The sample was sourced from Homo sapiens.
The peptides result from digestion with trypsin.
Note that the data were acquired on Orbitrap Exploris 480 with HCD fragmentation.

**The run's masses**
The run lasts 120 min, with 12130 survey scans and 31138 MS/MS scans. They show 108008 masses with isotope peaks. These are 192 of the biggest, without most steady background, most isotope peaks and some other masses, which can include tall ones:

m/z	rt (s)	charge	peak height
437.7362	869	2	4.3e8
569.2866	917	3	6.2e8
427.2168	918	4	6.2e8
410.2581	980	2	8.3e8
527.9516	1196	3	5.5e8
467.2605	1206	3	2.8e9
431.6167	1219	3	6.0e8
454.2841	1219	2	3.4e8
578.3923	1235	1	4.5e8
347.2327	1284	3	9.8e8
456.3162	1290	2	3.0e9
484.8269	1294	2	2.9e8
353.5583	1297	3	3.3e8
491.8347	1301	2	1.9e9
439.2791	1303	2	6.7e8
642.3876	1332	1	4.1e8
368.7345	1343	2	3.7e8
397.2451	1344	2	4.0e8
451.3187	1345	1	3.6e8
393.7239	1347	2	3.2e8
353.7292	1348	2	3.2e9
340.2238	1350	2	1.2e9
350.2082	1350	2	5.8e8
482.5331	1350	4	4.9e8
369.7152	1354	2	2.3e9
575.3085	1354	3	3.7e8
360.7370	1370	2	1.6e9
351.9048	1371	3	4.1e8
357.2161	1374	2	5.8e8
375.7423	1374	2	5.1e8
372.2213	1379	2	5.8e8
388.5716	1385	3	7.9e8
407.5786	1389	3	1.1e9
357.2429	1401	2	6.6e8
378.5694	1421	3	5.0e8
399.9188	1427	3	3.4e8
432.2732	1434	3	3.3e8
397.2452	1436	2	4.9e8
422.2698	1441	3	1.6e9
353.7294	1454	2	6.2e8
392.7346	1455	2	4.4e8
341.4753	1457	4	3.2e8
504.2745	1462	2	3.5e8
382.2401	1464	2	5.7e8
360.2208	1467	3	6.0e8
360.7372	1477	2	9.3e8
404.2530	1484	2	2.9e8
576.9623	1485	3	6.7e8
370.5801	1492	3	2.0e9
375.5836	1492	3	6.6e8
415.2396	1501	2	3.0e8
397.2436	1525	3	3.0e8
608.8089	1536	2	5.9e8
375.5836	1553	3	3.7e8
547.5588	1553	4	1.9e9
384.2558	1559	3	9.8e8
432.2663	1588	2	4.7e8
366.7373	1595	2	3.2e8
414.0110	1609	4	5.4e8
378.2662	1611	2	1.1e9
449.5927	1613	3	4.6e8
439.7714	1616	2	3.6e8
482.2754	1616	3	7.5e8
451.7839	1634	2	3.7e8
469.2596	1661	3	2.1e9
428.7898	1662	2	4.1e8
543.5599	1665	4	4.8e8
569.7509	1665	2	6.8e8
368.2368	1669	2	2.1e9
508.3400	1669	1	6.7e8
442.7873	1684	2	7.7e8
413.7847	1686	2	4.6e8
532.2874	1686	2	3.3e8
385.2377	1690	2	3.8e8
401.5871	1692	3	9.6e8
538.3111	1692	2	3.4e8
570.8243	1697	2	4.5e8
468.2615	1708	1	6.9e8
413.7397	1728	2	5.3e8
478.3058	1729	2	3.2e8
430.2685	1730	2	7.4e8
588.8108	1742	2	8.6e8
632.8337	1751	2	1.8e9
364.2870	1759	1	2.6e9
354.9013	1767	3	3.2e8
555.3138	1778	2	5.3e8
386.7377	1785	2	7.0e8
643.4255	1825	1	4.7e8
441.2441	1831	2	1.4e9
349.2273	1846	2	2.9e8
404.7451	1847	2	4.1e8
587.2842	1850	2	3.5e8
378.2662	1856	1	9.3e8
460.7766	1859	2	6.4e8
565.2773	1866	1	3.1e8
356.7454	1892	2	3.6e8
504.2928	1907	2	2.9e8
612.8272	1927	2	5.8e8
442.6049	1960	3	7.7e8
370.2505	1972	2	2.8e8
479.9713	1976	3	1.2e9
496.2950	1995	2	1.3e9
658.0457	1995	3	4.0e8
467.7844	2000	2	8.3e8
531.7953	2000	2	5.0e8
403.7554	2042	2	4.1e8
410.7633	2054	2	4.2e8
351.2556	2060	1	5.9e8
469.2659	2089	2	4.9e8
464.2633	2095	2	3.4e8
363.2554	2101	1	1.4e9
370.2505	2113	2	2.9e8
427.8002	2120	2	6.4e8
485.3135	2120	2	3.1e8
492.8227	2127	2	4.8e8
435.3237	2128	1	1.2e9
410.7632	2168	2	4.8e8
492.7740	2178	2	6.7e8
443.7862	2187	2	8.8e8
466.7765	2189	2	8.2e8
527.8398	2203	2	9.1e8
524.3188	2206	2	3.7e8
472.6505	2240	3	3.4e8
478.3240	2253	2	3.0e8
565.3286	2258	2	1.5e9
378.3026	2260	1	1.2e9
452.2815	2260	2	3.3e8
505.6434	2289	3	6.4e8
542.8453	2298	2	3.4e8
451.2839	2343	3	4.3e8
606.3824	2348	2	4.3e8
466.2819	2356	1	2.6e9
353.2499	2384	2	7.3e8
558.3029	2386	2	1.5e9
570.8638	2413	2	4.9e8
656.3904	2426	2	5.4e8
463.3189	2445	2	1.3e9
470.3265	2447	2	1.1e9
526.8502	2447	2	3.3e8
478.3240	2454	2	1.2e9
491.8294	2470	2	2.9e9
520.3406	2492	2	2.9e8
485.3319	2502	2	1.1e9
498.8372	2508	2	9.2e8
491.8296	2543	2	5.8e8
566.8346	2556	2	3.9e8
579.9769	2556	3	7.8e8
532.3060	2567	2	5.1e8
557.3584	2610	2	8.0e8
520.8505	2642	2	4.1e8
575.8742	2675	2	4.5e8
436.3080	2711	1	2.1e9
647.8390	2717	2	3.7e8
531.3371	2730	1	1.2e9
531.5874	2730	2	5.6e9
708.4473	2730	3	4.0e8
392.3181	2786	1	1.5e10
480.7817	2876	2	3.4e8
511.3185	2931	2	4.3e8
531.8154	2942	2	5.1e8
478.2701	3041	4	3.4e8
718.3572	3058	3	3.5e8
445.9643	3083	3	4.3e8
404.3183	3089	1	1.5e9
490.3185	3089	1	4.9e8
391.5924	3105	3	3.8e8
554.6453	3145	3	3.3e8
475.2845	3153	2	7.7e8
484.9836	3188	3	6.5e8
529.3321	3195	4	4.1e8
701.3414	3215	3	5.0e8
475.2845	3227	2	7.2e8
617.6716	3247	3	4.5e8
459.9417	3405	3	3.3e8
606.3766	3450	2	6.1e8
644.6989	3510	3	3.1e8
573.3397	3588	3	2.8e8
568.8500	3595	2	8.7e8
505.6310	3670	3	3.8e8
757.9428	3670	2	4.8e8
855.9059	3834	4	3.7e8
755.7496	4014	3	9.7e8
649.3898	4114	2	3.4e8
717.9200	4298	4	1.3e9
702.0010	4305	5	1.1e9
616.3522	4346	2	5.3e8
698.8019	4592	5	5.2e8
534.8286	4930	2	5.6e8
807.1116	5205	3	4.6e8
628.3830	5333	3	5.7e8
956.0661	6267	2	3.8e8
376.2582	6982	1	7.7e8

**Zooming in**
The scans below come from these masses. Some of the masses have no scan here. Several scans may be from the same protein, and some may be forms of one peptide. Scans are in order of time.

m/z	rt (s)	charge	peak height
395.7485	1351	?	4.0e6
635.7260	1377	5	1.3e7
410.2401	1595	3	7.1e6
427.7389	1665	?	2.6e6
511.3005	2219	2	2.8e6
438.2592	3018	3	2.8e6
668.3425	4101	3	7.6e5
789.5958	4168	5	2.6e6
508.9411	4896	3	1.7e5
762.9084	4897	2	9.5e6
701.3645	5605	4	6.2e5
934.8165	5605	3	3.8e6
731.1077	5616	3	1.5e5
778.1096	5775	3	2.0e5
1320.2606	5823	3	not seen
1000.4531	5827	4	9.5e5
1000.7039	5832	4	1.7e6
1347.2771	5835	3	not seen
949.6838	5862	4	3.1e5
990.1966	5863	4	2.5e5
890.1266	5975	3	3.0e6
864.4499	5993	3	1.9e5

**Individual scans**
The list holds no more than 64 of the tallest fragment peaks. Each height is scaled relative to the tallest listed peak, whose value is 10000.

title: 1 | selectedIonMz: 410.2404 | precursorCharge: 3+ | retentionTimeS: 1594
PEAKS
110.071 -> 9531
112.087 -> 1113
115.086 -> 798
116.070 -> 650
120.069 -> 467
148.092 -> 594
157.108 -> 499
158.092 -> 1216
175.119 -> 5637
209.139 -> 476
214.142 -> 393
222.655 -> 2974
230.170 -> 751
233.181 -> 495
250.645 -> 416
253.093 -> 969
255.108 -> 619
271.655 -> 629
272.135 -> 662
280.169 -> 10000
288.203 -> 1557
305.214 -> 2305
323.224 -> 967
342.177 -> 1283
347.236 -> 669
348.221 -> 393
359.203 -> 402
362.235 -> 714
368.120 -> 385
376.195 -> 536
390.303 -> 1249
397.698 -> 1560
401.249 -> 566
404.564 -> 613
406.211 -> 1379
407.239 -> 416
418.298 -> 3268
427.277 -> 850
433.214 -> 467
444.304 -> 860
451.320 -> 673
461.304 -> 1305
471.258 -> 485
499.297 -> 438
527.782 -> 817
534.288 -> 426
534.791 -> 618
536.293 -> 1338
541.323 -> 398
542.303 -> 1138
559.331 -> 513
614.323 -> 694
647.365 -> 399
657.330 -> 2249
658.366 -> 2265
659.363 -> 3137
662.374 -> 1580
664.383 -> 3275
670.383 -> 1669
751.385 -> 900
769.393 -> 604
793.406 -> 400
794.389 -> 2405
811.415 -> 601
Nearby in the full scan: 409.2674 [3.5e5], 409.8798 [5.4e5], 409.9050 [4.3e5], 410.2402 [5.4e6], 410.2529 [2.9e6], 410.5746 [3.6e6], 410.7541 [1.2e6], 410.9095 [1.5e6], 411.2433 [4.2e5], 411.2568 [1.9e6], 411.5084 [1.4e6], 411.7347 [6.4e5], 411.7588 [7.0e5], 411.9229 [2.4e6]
Candidate sequences: {"[+304.2071]-IHDN[+0.9840]RIR": "high"}
Fragment matches: 110.07: H immonium, 112.09: R-NH3 immonium, 157.11: y1-H2O, 158.09: y1-NH3, 175.12: y1, 214.14: y3-NH3++, 222.66: y3++, 253.09: HD internal, 271.66: y4-NH3++, 272.14: N[+0.9840]R internal, 280.17: y4++, 288.20: y2, 305.21: cleaved tag, 368.12: HDN[+0.9840] internal, 390.30: a1, 397.70: y6-NH3++, 404.56: parent-NH3+++, 406.21: y6++, 418.30: b1, 427.28: y3-NH3, 444.30: y3, 471.26: b5++, 541.32: y4-H2O, 542.30: y4-NH3, 559.33: y4, 657.33: y5-NH3, 670.38: b3, 793.41: y6-H2O, 794.39: y6-NH3, 811.42: y6

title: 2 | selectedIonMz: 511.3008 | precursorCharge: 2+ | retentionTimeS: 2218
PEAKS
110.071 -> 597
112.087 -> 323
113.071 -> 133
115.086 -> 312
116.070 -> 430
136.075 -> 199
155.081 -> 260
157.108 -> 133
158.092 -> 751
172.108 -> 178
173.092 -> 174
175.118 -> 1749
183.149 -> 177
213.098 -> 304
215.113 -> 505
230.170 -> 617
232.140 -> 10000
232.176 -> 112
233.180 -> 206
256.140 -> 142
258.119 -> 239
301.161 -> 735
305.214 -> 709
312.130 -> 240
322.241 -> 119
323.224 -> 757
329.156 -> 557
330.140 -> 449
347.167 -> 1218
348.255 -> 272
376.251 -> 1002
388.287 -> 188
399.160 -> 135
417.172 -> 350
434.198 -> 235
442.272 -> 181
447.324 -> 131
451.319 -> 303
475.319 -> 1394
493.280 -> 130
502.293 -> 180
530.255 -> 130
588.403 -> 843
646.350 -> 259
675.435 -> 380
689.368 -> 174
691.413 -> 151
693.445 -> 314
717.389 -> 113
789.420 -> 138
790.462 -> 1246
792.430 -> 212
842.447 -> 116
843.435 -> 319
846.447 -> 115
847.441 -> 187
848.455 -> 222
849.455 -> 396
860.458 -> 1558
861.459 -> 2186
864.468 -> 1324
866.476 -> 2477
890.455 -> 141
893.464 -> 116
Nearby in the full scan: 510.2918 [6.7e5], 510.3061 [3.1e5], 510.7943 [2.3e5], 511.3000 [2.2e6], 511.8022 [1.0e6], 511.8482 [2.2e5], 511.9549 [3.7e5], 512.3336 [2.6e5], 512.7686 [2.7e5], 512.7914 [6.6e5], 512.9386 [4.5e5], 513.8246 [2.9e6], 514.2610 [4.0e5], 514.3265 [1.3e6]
Candidate sequences: {"[+304.2071]-AVISN[+0.9840]GR": "high"}
Fragment matches: 112.09: R-NH3 immonium, 157.11: y1-H2O, 158.09: y1-NH3, 175.12: y1, 215.11: y2-NH3, 232.14: y2, 305.21: cleaved tag, 329.16: y3-H2O, 330.14: y3-NH3, 347.17: y3, 348.26: a1, 376.25: b1, 417.17: y4-NH3, 434.20: y4, 447.32: a2, 475.32: b2, 502.29: parent-H2O++, 530.26: y5-NH3, 588.40: b3, 646.35: y6, 675.44: b4, 790.46: b5

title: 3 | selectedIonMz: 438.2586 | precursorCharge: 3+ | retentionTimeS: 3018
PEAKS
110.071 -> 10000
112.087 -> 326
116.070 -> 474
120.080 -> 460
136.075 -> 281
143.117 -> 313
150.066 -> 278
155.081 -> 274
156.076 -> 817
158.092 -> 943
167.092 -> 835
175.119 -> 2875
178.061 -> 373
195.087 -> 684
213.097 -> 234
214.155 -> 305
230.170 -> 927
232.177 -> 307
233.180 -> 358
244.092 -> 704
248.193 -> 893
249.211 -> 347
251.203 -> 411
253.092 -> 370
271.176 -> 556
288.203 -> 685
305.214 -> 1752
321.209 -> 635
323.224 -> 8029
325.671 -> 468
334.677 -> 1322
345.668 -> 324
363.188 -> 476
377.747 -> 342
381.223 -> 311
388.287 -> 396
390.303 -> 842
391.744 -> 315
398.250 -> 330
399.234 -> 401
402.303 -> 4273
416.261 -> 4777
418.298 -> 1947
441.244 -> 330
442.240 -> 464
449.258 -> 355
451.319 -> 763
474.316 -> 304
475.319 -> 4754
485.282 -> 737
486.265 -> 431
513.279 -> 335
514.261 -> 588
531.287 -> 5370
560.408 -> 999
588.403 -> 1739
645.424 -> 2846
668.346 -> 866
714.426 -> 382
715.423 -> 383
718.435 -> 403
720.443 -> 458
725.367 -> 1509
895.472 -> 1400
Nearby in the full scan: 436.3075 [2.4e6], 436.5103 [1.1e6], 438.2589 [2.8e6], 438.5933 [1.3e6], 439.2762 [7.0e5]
Candidate sequences: {"[+304.2071]-LGLGHN[+0.9840]QIR": "high"}
Fragment matches: 110.07: H immonium, 112.09: R-NH3 immonium, 158.09: y1-NH3, 167.09: GH-CO internal, 175.12: y1, 195.09: GH internal, 244.09: N[+0.9840]Q internal, 253.09: HN[+0.9840] internal, 271.18: y2-NH3, 288.20: y2, 305.21: cleaved tag, 334.68: y5++, 363.19: y6++, 390.30: a1, 391.74: b5++, 398.25: y3-H2O, 399.23: y3-NH3, 416.26: y3, 418.30: b1, 449.26: b6++, 475.32: b2, 513.28: y4-H2O, 514.26: y4-NH3, 531.29: y4, 560.41: a3, 588.40: b3, 645.42: b4, 668.35: y5, 725.37: y6, 895.47: y8

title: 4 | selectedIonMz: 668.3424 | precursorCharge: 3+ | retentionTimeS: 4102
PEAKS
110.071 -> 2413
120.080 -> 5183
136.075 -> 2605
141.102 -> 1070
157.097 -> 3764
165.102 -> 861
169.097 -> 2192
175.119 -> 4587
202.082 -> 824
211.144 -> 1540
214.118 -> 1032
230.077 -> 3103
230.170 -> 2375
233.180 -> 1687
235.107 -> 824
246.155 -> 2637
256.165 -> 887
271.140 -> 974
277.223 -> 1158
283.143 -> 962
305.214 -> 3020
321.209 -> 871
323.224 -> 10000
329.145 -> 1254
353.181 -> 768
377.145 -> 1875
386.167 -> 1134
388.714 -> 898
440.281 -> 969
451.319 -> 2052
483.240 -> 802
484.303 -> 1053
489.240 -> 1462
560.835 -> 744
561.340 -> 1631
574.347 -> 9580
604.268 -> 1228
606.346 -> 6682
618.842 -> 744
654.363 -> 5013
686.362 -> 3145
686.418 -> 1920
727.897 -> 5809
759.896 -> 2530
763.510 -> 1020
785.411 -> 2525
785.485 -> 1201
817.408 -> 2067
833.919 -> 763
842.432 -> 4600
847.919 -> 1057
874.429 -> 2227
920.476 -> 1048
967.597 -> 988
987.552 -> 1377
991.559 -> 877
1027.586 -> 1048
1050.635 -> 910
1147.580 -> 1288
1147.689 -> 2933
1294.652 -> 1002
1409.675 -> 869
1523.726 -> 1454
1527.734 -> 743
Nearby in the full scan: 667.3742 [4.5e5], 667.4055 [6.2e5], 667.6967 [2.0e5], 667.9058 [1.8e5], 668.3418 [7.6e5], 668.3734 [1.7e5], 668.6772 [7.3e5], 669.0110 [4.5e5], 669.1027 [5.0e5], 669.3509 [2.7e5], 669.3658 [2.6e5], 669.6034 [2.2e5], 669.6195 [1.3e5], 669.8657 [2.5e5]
Candidate sequences: {"VGVNDFC[+57.0215]PM[+15.9949]GFGVK[+304.2071]R": "fairly high", "VGVNDFC[+57.0215]P[+15.9949]MGFGVK[+304.2071]R": "very low"}
Fragment matches for the first candidate: 120.08: F immonium, 157.10: b2, 175.12: y1, 256.17: b3, 271.14: GVN internal, 305.21: cleaved tag, 329.15: VND internal, 353.18: b4-NH3, 377.15: NDF internal, 386.17: GVND internal, 484.30: y6++, 574.35: y8-CH4SO++, 606.35: y8++, 654.36: y9-CH4SO++, 686.36: y9++, 727.90: y10-CH4SO++, 759.90: y10++, 763.51: y4, 785.41: y11-CH4SO++, 817.41: y11++, 842.43: y12-CH4SO++, 874.43: y12++, 967.60: y6, 1050.64: y7-CH4SO, 1147.69: y8-CH4SO

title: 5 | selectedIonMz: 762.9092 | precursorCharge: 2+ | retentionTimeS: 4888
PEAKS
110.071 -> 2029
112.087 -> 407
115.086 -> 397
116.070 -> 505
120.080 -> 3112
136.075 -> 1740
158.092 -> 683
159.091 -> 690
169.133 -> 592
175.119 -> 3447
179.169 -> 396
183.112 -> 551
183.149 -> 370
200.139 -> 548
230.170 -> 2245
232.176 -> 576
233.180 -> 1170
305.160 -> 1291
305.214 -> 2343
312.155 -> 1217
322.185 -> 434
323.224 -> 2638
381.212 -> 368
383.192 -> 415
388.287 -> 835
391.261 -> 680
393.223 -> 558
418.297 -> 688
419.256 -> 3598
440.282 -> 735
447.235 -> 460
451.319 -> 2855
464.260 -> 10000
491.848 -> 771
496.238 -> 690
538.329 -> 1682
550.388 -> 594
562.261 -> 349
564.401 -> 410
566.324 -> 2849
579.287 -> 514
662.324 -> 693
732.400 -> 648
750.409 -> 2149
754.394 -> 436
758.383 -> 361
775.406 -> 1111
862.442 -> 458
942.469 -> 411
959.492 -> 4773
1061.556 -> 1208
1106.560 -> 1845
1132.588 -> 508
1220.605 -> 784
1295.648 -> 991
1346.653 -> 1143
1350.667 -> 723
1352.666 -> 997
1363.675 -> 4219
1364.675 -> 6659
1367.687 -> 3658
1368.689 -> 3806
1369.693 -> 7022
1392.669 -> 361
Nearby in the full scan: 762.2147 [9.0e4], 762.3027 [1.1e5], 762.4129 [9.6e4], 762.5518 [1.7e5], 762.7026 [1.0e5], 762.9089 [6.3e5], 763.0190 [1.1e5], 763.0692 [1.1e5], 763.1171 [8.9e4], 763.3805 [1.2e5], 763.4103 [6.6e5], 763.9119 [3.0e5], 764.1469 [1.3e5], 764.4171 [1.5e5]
Candidate sequences: {"[+304.2071]-NFPSPVDAAFR": "high"}
Fragment matches: 112.09: R-NH3 immonium, 120.08: F immonium, 158.09: y1-NH3, 175.12: y1, 305.16: y2-NH3, 305.21: cleaved tag, 312.16: PVD internal, 322.19: y2, 381.21: PSPV internal, 383.19: PVDA internal, 391.26: a1, 393.22: y3, 419.26: b1, 447.24: y4-NH3, 464.26: y4, 496.24: PSPVD internal, 538.33: a2, 562.26: y5-NH3, 566.32: b2, 579.29: y5, 732.40: b4-H2O, 750.41: b4, 754.39: parent-NH3++, 758.38: y7-NH3, 775.41: y7, 862.44: y8, 942.47: y9-NH3, 959.49: y9, 1061.56: b7, 1106.56: y10, 1132.59: b8

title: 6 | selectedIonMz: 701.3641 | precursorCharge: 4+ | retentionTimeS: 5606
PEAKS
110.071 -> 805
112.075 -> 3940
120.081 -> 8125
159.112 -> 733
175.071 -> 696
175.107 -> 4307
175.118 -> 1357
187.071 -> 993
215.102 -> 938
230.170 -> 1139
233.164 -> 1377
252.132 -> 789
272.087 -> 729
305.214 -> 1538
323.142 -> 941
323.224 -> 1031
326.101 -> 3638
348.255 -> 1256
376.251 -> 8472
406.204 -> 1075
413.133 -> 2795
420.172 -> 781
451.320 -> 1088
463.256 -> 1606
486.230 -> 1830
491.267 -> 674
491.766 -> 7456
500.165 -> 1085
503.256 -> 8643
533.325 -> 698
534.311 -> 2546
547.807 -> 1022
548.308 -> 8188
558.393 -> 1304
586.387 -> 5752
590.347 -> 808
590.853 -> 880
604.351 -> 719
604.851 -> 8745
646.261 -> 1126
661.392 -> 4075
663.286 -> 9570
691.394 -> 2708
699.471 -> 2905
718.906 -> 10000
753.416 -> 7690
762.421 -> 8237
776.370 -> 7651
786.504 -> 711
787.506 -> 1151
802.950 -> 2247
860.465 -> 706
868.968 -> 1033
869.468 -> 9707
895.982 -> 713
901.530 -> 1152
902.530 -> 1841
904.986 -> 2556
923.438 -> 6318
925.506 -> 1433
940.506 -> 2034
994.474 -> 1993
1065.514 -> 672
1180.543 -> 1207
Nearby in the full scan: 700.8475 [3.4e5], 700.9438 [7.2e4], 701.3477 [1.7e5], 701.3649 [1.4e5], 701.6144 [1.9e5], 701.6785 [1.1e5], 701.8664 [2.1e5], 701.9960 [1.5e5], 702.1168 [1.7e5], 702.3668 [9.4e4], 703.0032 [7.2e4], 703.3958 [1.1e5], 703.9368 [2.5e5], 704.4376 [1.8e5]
Candidate sequences: {"[+304.2071]-EVGTPHGIILDSVDAAFIC[+57.0215]PGSSR": "high"}
Fragment matches: 110.07: H immonium, 120.08: F immonium, 175.07: SS internal, 175.12: y1, 187.07: DA internal, 215.10: VD internal, 252.13: y5++, 305.21: cleaved tag, 323.14: y6-H2O++, 406.20: y4, 463.26: b6++, 486.23: y5-NH3, 491.77: b7++, 503.26: y5, 533.33: b2, 548.31: b8++, 590.35: b3, 604.85: b9++, 646.26: y6-NH3, 661.39: b10++, 663.29: y6, 691.39: b4, 718.91: b11++, 753.42: b12-H2O++, 762.42: b12++, 776.37: y7, 802.95: b13-H2O++, 860.47: b14-H2O++, 869.47: b14++, 895.98: b15-H2O++, 904.99: b15++, 923.44: y8, 925.51: b6, 940.51: b16++, 994.47: y9, 1065.51: y10, 1180.54: y11

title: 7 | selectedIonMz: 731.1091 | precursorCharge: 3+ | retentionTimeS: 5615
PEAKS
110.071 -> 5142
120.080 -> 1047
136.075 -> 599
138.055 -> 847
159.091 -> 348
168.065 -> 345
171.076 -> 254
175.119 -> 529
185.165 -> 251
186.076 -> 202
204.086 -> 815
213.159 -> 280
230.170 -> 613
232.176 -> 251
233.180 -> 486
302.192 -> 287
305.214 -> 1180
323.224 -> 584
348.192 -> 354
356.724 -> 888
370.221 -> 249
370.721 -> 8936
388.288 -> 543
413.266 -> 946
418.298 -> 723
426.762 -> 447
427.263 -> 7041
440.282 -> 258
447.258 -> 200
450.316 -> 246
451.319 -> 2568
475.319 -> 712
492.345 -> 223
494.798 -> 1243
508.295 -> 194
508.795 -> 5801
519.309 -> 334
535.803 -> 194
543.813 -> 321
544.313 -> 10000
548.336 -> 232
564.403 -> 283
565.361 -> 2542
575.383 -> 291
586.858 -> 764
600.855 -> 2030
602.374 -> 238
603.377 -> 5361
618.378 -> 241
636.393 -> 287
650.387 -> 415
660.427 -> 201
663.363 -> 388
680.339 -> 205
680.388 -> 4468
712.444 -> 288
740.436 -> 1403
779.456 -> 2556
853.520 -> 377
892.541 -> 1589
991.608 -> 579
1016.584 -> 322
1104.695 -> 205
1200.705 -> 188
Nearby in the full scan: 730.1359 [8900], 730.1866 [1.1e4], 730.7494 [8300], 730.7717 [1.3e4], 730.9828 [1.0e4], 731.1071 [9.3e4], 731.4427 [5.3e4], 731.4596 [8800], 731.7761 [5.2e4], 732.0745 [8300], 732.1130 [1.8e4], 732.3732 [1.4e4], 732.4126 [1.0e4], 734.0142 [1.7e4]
Candidate sequences: {"[+304.2071]-GLQHLYALVLVN[+0.9840]NK[+304.2071]": "high"}
Fragment matches: 110.07: H immonium, 136.08: Y immonium, 185.17: LV-CO internal, 213.16: LV internal, 305.21: cleaved tag, 348.19: LYA internal, 370.72: b4++, 427.26: b5++, 447.26: YALV internal, 451.32: y1, 475.32: b2, 508.80: b6++, 535.80: b7-NH3++, 544.31: b7++, 548.34: y2-NH3, 565.36: y2, 575.38: a3, 600.86: b8++, 603.38: b3, 650.39: b9++, 663.36: y3-NH3, 680.39: y3, 712.44: a4, 740.44: b4, 779.46: y4, 853.52: b5, 892.54: y5, 991.61: y6, 1016.58: b6, 1104.70: y7, 1200.71: b8

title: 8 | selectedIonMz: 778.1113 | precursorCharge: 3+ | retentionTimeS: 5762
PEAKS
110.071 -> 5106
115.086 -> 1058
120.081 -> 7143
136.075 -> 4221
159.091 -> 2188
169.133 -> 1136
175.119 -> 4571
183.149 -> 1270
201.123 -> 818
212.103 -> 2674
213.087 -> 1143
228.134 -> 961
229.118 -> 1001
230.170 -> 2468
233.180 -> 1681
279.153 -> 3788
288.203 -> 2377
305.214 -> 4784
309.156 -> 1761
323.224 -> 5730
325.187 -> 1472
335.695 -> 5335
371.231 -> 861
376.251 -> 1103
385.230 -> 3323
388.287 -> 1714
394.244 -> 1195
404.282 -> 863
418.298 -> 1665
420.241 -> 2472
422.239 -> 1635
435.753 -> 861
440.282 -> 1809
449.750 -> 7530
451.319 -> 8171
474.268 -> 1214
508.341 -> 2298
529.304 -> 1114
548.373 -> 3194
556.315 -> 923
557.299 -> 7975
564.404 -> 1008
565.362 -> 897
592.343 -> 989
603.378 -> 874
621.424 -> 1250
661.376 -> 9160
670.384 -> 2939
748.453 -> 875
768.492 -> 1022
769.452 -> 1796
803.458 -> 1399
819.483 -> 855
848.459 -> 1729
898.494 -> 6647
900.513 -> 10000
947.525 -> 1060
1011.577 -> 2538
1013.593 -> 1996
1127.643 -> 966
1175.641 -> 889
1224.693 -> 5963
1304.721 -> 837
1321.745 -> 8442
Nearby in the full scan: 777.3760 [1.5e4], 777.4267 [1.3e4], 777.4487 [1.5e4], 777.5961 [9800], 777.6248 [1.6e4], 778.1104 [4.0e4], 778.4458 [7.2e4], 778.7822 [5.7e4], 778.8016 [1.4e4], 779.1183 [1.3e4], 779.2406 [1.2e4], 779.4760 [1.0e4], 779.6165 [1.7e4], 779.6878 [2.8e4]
Candidate sequences: {"[+304.2071]-N[+0.9840]HLVEIPPNLPSSLVELR": "high"}
Fragment matches: 110.07: H immonium, 175.12: y1, 201.12: SL internal, 212.10: PN internal, 228.13: NL internal, 229.12: VE internal, 279.15: b2++, 288.20: y2, 305.21: cleaved tag, 309.16: PPN internal, 325.19: PNL internal, 335.70: b3++, 385.23: b4++, 420.24: b1, 422.24: IPPN internal, 449.75: b5++, 529.30: a2, 557.30: b2, 661.38: y12++, 670.38: b3, 769.45: b4, 803.46: y7, 898.49: b5, 900.51: y8, 1011.58: b6, 1013.59: y9, 1127.64: y10, 1224.69: y11, 1304.72: y12-NH3, 1321.75: y12

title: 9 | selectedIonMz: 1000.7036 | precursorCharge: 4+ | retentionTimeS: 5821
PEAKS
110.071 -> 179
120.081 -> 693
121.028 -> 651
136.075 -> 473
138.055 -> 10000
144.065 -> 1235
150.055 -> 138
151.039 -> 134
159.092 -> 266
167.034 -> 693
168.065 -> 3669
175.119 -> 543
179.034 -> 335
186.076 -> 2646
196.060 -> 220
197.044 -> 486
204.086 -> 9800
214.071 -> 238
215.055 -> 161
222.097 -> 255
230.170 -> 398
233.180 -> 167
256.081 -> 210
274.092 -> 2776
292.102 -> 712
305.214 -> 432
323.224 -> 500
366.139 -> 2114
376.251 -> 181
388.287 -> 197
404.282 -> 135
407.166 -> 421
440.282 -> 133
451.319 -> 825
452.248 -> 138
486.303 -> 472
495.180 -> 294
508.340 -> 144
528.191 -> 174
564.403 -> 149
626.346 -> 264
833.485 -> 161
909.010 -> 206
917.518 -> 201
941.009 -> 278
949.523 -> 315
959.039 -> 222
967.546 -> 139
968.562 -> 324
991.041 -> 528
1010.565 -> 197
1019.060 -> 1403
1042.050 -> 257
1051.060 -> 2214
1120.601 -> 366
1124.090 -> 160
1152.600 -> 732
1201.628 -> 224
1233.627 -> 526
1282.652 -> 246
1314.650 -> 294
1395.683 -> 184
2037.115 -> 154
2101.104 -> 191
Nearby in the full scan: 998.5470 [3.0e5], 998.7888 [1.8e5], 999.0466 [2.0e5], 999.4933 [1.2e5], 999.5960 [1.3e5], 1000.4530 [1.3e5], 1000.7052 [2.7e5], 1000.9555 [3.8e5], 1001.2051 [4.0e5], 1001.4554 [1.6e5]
Candidate sequences: {"[+304.2071]-M[+15.9949]IEN[+2100.7615]GSLSFLPTLR via the M+1 peak": "fairly high"}
Fragment matches: 120.08: F immonium, 138.06: oxonium HexNAc fragment, 144.07: oxonium HexNAc fragment, 168.07: oxonium HexNAc-2H2O, 175.12: y1, 186.08: oxonium HexNAc-H2O, 204.09: oxonium HexNAc, 274.09: oxonium NeuAc-H2O, 292.10: oxonium NeuAc, 305.21: cleaved tag, 366.14: oxonium HexHexNAc, 452.25: b1, 486.30: y4, 528.19: oxonium Hex2HexNAc, 833.49: y7, 949.52: Y0++, 1051.06: Y1++, 1124.09: Y1+Fuc++, 1233.63: Y3++, 1314.65: Y4++, 1395.68: Y5++, 2101.10: Y1

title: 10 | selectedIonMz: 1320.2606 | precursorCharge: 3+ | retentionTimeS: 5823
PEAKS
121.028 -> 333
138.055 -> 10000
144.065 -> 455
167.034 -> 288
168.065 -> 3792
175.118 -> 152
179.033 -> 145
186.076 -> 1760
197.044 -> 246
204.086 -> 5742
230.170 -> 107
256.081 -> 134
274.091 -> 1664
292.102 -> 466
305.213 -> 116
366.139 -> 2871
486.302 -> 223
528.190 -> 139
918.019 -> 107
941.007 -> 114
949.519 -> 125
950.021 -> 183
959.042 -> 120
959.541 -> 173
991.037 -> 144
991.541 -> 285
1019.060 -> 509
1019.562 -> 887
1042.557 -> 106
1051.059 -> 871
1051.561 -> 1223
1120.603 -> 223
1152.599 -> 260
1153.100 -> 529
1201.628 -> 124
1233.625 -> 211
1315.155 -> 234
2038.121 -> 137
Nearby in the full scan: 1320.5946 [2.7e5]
Candidate sequences: {"[+304.2071]-M[+15.9949]IENGSLSFLPTLR plus an N-glycan near 2061 Da; its composition is open": "fairly high"}
Fragment matches: 138.06: oxonium HexNAc fragment, 144.07: oxonium HexNAc fragment, 168.07: oxonium HexNAc-2H2O, 175.12: y1, 186.08: oxonium HexNAc-H2O, 204.09: oxonium HexNAc, 305.21: cleaved tag, 366.14: oxonium HexHexNAc, 486.30: y4, 528.19: oxonium Hex2HexNAc, 949.52: Y0++, 950.02: Y0++ isotope, 1051.06: Y1++, 1051.56: Y1++ isotope, 1152.60: b8, 1233.63: Y3++

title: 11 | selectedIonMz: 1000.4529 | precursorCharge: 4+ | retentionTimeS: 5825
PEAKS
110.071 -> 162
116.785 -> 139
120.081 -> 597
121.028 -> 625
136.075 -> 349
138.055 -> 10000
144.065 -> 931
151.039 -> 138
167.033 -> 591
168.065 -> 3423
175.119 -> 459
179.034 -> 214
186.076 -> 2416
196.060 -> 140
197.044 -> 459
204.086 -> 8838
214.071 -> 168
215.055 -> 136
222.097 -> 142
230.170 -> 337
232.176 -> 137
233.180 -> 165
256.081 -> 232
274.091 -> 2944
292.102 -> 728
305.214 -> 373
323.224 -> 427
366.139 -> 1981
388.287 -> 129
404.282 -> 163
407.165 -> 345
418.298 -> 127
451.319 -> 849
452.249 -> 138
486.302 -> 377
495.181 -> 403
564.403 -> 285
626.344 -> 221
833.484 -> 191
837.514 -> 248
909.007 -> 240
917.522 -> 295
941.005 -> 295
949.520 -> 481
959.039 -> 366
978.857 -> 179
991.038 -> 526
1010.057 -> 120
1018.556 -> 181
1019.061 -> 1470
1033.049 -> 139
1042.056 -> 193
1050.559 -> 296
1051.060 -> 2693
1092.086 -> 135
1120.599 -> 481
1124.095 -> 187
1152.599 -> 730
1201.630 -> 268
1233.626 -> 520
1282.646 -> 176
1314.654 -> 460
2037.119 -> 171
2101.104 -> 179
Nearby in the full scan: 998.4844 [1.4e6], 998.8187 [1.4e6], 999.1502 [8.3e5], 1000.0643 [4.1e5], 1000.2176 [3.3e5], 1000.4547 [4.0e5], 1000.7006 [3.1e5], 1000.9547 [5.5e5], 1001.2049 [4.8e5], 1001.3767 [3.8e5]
Candidate sequences: {"[+304.2071]-M[+15.9949]IEN[+2100.7615]GSLSFLPTLR": "fairly high"}
Fragment matches: 120.08: F immonium, 138.06: oxonium HexNAc fragment, 144.07: oxonium HexNAc fragment, 168.07: oxonium HexNAc-2H2O, 175.12: y1, 186.08: oxonium HexNAc-H2O, 204.09: oxonium HexNAc, 274.09: oxonium NeuAc-H2O, 292.10: oxonium NeuAc, 305.21: cleaved tag, 366.14: oxonium HexHexNAc, 452.25: b1, 486.30: y4, 833.48: y7, 949.52: Y0++, 1051.06: Y1++, 1124.10: Y1+Fuc++, 1233.63: Y3++, 1314.65: Y4++, 2101.10: Y1

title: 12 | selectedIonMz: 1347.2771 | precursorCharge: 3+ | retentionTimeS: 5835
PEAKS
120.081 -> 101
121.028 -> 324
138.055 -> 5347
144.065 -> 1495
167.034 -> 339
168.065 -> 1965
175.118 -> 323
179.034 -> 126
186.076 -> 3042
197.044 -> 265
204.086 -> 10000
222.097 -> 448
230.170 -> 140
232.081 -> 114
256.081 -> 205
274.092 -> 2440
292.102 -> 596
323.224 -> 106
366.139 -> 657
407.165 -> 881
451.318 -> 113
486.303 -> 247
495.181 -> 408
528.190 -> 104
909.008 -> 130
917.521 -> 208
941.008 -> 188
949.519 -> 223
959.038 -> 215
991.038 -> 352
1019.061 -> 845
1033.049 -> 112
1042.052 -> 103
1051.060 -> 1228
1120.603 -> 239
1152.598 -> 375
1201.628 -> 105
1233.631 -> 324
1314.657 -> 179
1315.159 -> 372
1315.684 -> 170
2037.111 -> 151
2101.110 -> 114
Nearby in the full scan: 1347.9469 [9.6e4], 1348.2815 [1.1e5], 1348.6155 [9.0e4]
Candidate sequences: {"[+304.2071]-M[+15.9949]IENGSLSFLPTLR, glycosylated (about 2142 Da of glycan, composition uncertain)": "fairly high"}
Fragment matches: 120.08: F immonium, 138.06: oxonium HexNAc fragment, 144.07: oxonium HexNAc fragment, 168.07: oxonium HexNAc-2H2O, 175.12: y1, 186.08: oxonium HexNAc-H2O, 204.09: oxonium HexNAc, 274.09: oxonium NeuAc-H2O, 292.10: oxonium NeuAc, 366.14: oxonium HexHexNAc, 486.30: y4, 528.19: oxonium Hex2HexNAc, 949.52: Y0++, 1051.06: Y1++, 1152.60: b8, 1233.63: Y3++, 1314.66: Y4++, 1315.16: Y4++ isotope, 1315.68: y12-H2O, 2101.11: Y1

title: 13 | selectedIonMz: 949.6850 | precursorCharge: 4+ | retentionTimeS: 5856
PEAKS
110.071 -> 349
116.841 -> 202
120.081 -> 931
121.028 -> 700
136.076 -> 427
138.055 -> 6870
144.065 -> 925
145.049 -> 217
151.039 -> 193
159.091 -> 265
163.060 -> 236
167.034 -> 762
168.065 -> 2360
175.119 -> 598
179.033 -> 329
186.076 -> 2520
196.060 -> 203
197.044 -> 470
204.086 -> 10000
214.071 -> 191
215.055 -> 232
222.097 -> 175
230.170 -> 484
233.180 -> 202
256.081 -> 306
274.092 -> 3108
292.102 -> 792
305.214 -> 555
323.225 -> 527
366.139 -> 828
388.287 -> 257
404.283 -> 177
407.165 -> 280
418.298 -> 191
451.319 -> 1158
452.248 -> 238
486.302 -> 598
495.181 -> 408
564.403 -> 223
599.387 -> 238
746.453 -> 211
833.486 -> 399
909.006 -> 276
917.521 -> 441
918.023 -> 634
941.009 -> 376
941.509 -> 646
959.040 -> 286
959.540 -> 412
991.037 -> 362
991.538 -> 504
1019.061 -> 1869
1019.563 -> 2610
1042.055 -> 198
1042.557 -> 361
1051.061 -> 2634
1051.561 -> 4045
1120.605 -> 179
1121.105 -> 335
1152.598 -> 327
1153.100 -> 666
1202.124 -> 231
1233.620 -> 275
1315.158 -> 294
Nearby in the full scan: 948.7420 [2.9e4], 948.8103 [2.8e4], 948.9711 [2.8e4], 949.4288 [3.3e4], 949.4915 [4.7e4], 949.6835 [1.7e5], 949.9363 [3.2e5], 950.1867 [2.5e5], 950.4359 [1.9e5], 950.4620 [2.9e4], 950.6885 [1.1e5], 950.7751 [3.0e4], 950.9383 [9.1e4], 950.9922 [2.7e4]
Candidate sequences: {"[+304.2071]-M[+15.9949]IEN[+1897.6821]GSLSFLPTLR": "fairly high"}
Fragment matches: 120.08: F immonium, 138.06: oxonium HexNAc fragment, 144.07: oxonium HexNAc fragment, 168.07: oxonium HexNAc-2H2O, 175.12: y1, 186.08: oxonium HexNAc-H2O, 204.09: oxonium HexNAc, 274.09: oxonium NeuAc-H2O, 292.10: oxonium NeuAc, 305.21: cleaved tag, 366.14: oxonium HexHexNAc, 452.25: b1, 486.30: y4, 599.39: y5, 746.45: y6, 833.49: y7, 1051.06: Y1++, 1051.56: Y1++ isotope, 1233.62: Y3++

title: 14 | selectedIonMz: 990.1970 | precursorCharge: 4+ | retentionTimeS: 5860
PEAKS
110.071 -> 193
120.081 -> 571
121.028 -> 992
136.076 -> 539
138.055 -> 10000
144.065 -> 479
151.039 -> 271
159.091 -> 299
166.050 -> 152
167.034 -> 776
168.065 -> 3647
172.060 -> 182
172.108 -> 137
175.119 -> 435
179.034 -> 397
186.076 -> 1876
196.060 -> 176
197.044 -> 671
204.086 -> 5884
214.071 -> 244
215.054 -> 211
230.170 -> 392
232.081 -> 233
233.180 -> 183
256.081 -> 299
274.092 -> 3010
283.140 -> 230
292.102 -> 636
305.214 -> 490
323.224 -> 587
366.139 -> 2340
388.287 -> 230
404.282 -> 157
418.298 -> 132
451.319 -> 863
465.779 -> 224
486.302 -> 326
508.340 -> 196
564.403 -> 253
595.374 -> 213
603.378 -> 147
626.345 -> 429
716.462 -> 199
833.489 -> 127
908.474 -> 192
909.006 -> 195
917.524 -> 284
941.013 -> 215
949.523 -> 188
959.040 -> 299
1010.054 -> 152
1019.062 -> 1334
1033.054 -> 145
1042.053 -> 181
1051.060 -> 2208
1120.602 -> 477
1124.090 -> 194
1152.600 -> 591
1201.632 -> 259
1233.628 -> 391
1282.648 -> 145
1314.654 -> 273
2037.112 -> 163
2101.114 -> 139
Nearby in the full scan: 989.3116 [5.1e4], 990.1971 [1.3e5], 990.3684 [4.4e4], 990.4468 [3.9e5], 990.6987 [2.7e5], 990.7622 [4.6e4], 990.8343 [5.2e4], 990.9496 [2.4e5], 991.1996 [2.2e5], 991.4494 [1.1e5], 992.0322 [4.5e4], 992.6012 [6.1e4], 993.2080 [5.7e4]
Candidate sequences: {"[+304.2071]-M[+15.9949]IEN[+2059.7349]GSLSFLPTLR": "fairly high"}
Fragment matches: 120.08: F immonium, 138.06: oxonium HexNAc fragment, 144.07: oxonium HexNAc fragment, 168.07: oxonium HexNAc-2H2O, 175.12: y1, 186.08: oxonium HexNAc-H2O, 204.09: oxonium HexNAc, 274.09: oxonium NeuAc-H2O, 292.10: oxonium NeuAc, 305.21: cleaved tag, 366.14: oxonium HexHexNAc, 486.30: y4, 833.49: y7, 949.52: Y0++, 1051.06: Y1++, 1124.09: Y1+Fuc++, 1152.60: b8, 1233.63: Y3++, 1282.65: b9-NH3, 1314.65: Y4++, 2101.11: Y1

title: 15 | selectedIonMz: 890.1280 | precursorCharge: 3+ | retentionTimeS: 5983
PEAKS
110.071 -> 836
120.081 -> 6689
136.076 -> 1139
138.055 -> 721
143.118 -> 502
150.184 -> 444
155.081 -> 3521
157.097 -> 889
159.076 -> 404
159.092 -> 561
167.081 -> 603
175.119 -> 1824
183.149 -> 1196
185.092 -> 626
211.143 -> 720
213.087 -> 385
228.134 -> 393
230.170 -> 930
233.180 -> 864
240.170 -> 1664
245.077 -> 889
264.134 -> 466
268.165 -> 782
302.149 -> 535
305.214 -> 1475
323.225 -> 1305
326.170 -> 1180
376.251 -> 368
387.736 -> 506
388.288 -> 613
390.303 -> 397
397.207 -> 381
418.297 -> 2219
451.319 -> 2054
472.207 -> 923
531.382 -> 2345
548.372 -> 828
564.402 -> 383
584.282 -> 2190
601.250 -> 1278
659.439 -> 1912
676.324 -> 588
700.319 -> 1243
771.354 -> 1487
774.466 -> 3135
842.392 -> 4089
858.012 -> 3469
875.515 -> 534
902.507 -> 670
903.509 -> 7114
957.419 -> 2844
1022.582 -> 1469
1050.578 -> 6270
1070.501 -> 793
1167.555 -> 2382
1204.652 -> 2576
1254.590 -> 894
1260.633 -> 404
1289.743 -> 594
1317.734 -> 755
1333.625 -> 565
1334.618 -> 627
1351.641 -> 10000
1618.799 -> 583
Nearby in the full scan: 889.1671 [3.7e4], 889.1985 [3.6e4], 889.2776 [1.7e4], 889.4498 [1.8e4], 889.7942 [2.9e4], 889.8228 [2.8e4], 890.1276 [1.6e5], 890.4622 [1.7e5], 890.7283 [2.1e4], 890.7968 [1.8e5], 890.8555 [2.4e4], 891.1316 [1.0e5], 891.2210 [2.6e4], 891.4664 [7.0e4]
Candidate sequences: {"[+304.2071]-LLQDEFPGIPSPLDAAVEC[+57.0215]HR": "high"}
Fragment matches: 110.07: H immonium, 120.08: F immonium, 155.08: PG internal, 157.10: PS-CO internal, 167.08: PS-H2O internal, 175.12: y1, 183.15: IP-CO internal, 185.09: PS internal, 211.14: IP internal, 245.08: DE internal, 268.17: PGI internal, 302.15: FPG internal, 305.21: cleaved tag, 326.17: PLD internal, 390.30: a1, 397.21: PLDA internal, 418.30: b1, 472.21: y3, 531.38: b2, 584.28: y10++, 601.25: y4, 659.44: b3, 676.32: y12++, 700.32: y5, 771.35: y6, 774.47: b4, 842.39: y7, 875.52: a5, 903.51: b5, 957.42: y8, 1022.58: a6, 1050.58: b6, 1070.50: y9, 1167.56: y10, 1204.65: b8, 1254.59: y11, 1289.74: a9, 1317.73: b9, 1333.63: y12-H2O, 1334.62: y12-NH3, 1351.64: y12, 1618.80: y15

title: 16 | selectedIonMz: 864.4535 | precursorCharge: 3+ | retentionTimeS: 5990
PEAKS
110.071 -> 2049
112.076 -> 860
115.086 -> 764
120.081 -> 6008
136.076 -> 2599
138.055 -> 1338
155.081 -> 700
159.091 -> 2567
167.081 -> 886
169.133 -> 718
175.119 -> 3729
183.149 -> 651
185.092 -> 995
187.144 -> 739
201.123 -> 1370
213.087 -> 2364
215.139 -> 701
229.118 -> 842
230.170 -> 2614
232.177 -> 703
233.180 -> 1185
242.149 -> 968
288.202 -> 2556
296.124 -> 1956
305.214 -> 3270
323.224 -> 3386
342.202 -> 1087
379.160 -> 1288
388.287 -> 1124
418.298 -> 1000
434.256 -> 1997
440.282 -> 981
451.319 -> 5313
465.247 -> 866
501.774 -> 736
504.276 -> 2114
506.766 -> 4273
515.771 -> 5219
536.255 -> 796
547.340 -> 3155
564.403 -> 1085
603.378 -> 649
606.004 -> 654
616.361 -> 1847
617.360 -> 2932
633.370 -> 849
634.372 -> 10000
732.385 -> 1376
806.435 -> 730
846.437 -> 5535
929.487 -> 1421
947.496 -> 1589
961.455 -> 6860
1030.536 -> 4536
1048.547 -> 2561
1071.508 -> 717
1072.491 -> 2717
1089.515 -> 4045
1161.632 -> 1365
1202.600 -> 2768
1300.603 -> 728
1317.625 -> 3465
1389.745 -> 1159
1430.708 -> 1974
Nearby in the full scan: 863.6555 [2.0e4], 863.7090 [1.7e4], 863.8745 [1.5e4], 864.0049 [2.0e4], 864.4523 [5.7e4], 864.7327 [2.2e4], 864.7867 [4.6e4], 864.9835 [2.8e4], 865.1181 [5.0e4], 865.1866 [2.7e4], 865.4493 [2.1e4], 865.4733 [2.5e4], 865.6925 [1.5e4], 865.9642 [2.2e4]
Candidate sequences: {"[+304.2071]-EISPDTTLLDLQNN[+0.9840]DISELR": "low", "[+304.2071]-EISPDTTLLDLQN[+0.9840]NDISELR": "low"}
Fragment matches for the first candidate: 167.08: SP-H2O internal, 175.12: y1, 185.09: SP internal, 187.14: TL-CO internal, 201.12: IS internal, 213.09: PD internal, 215.14: TL internal, 229.12: LD internal, 242.15: LQ internal, 288.20: y2, 305.21: cleaved tag, 342.20: LLD internal, 434.26: b1, 504.28: y4, 536.26: y9-H2O++, 547.34: b2, 616.36: b3-H2O, 617.36: y5, 634.37: b3, 732.39: y6, 929.49: b6-H2O, 947.50: b6, 961.46: y8, 1030.54: b7-H2O, 1048.55: b7, 1071.51: y9-H2O, 1072.49: y9-NH3, 1089.52: y9, 1161.63: b8, 1202.60: y10, 1300.60: y11-NH3, 1317.63: y11, 1389.75: b10, 1430.71: y12

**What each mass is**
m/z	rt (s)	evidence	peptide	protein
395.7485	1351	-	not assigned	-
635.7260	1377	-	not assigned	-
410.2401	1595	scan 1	[+304.2071]-IHDN[+0.9840]RIR	BGN
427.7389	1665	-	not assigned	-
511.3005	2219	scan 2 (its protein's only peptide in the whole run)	[+304.2071]-AVISN[+0.9840]GR	UGGT1 (rests on one peptide)
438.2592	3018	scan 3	[+304.2071]-LGLGHN[+0.9840]QIR	BGN
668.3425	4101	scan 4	VGVNDFC[+57.0215]PM[+15.9949]GFGVK[+304.2071]R (site uncertain)	BGN
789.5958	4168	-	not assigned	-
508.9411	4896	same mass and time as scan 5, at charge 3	[+304.2071]-NFPSPVDAAFR	HPX
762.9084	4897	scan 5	[+304.2071]-NFPSPVDAAFR	HPX
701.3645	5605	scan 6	[+304.2071]-EVGTPHGIILDSVDAAFIC[+57.0215]PGSSR	HPX
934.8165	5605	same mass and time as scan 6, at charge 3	[+304.2071]-EVGTPHGIILDSVDAAFIC[+57.0215]PGSSR	HPX
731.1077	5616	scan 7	[+304.2071]-GLQHLYALVLVN[+0.9840]NK[+304.2071]	BGN
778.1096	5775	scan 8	[+304.2071]-N[+0.9840]HLVEIPPNLPSSLVELR	BGN
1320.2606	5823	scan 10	[+304.2071]-M[+15.9949]IENGSLSFLPTLR, glycosylated (about 2061 Da of glycan, composition uncertain)	BGN
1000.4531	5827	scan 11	[+304.2071]-M[+15.9949]IEN[+2100.7615]GSLSFLPTLR	BGN
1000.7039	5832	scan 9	[+304.2071]-M[+15.9949]IEN[+2100.7615]GSLSFLPTLR via the M+1 peak	BGN
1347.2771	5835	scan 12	[+304.2071]-M[+15.9949]IENGSLSFLPTLR carrying about 2142 Da of N-glycan of unsettled composition	BGN
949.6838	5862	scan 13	[+304.2071]-M[+15.9949]IEN[+1897.6821]GSLSFLPTLR	BGN
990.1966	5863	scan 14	[+304.2071]-M[+15.9949]IEN[+2059.7349]GSLSFLPTLR	BGN
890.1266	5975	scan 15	[+304.2071]-LLQDEFPGIPSPLDAAVEC[+57.0215]HR	HPX
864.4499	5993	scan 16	[+304.2071]-EISPDTTLLDLQNN[+0.9840]DISELR (site uncertain)	BGN

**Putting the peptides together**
- Scans 1, 3, 4, 7, 8, 9, 10, 11, 12, 13, 14 and 16: 7 peptides of Biglycan (BGN, P21810). These scans cover residues 87-106, 112-125, 148-172, 258-280 and 315-329 of its 368 residues.
- Scans 5, 6 and 15: 3 peptides of Hemopexin (HPX, P02790). These scans cover residues 92-102, 131-151 and 348-371 of its 462 residues.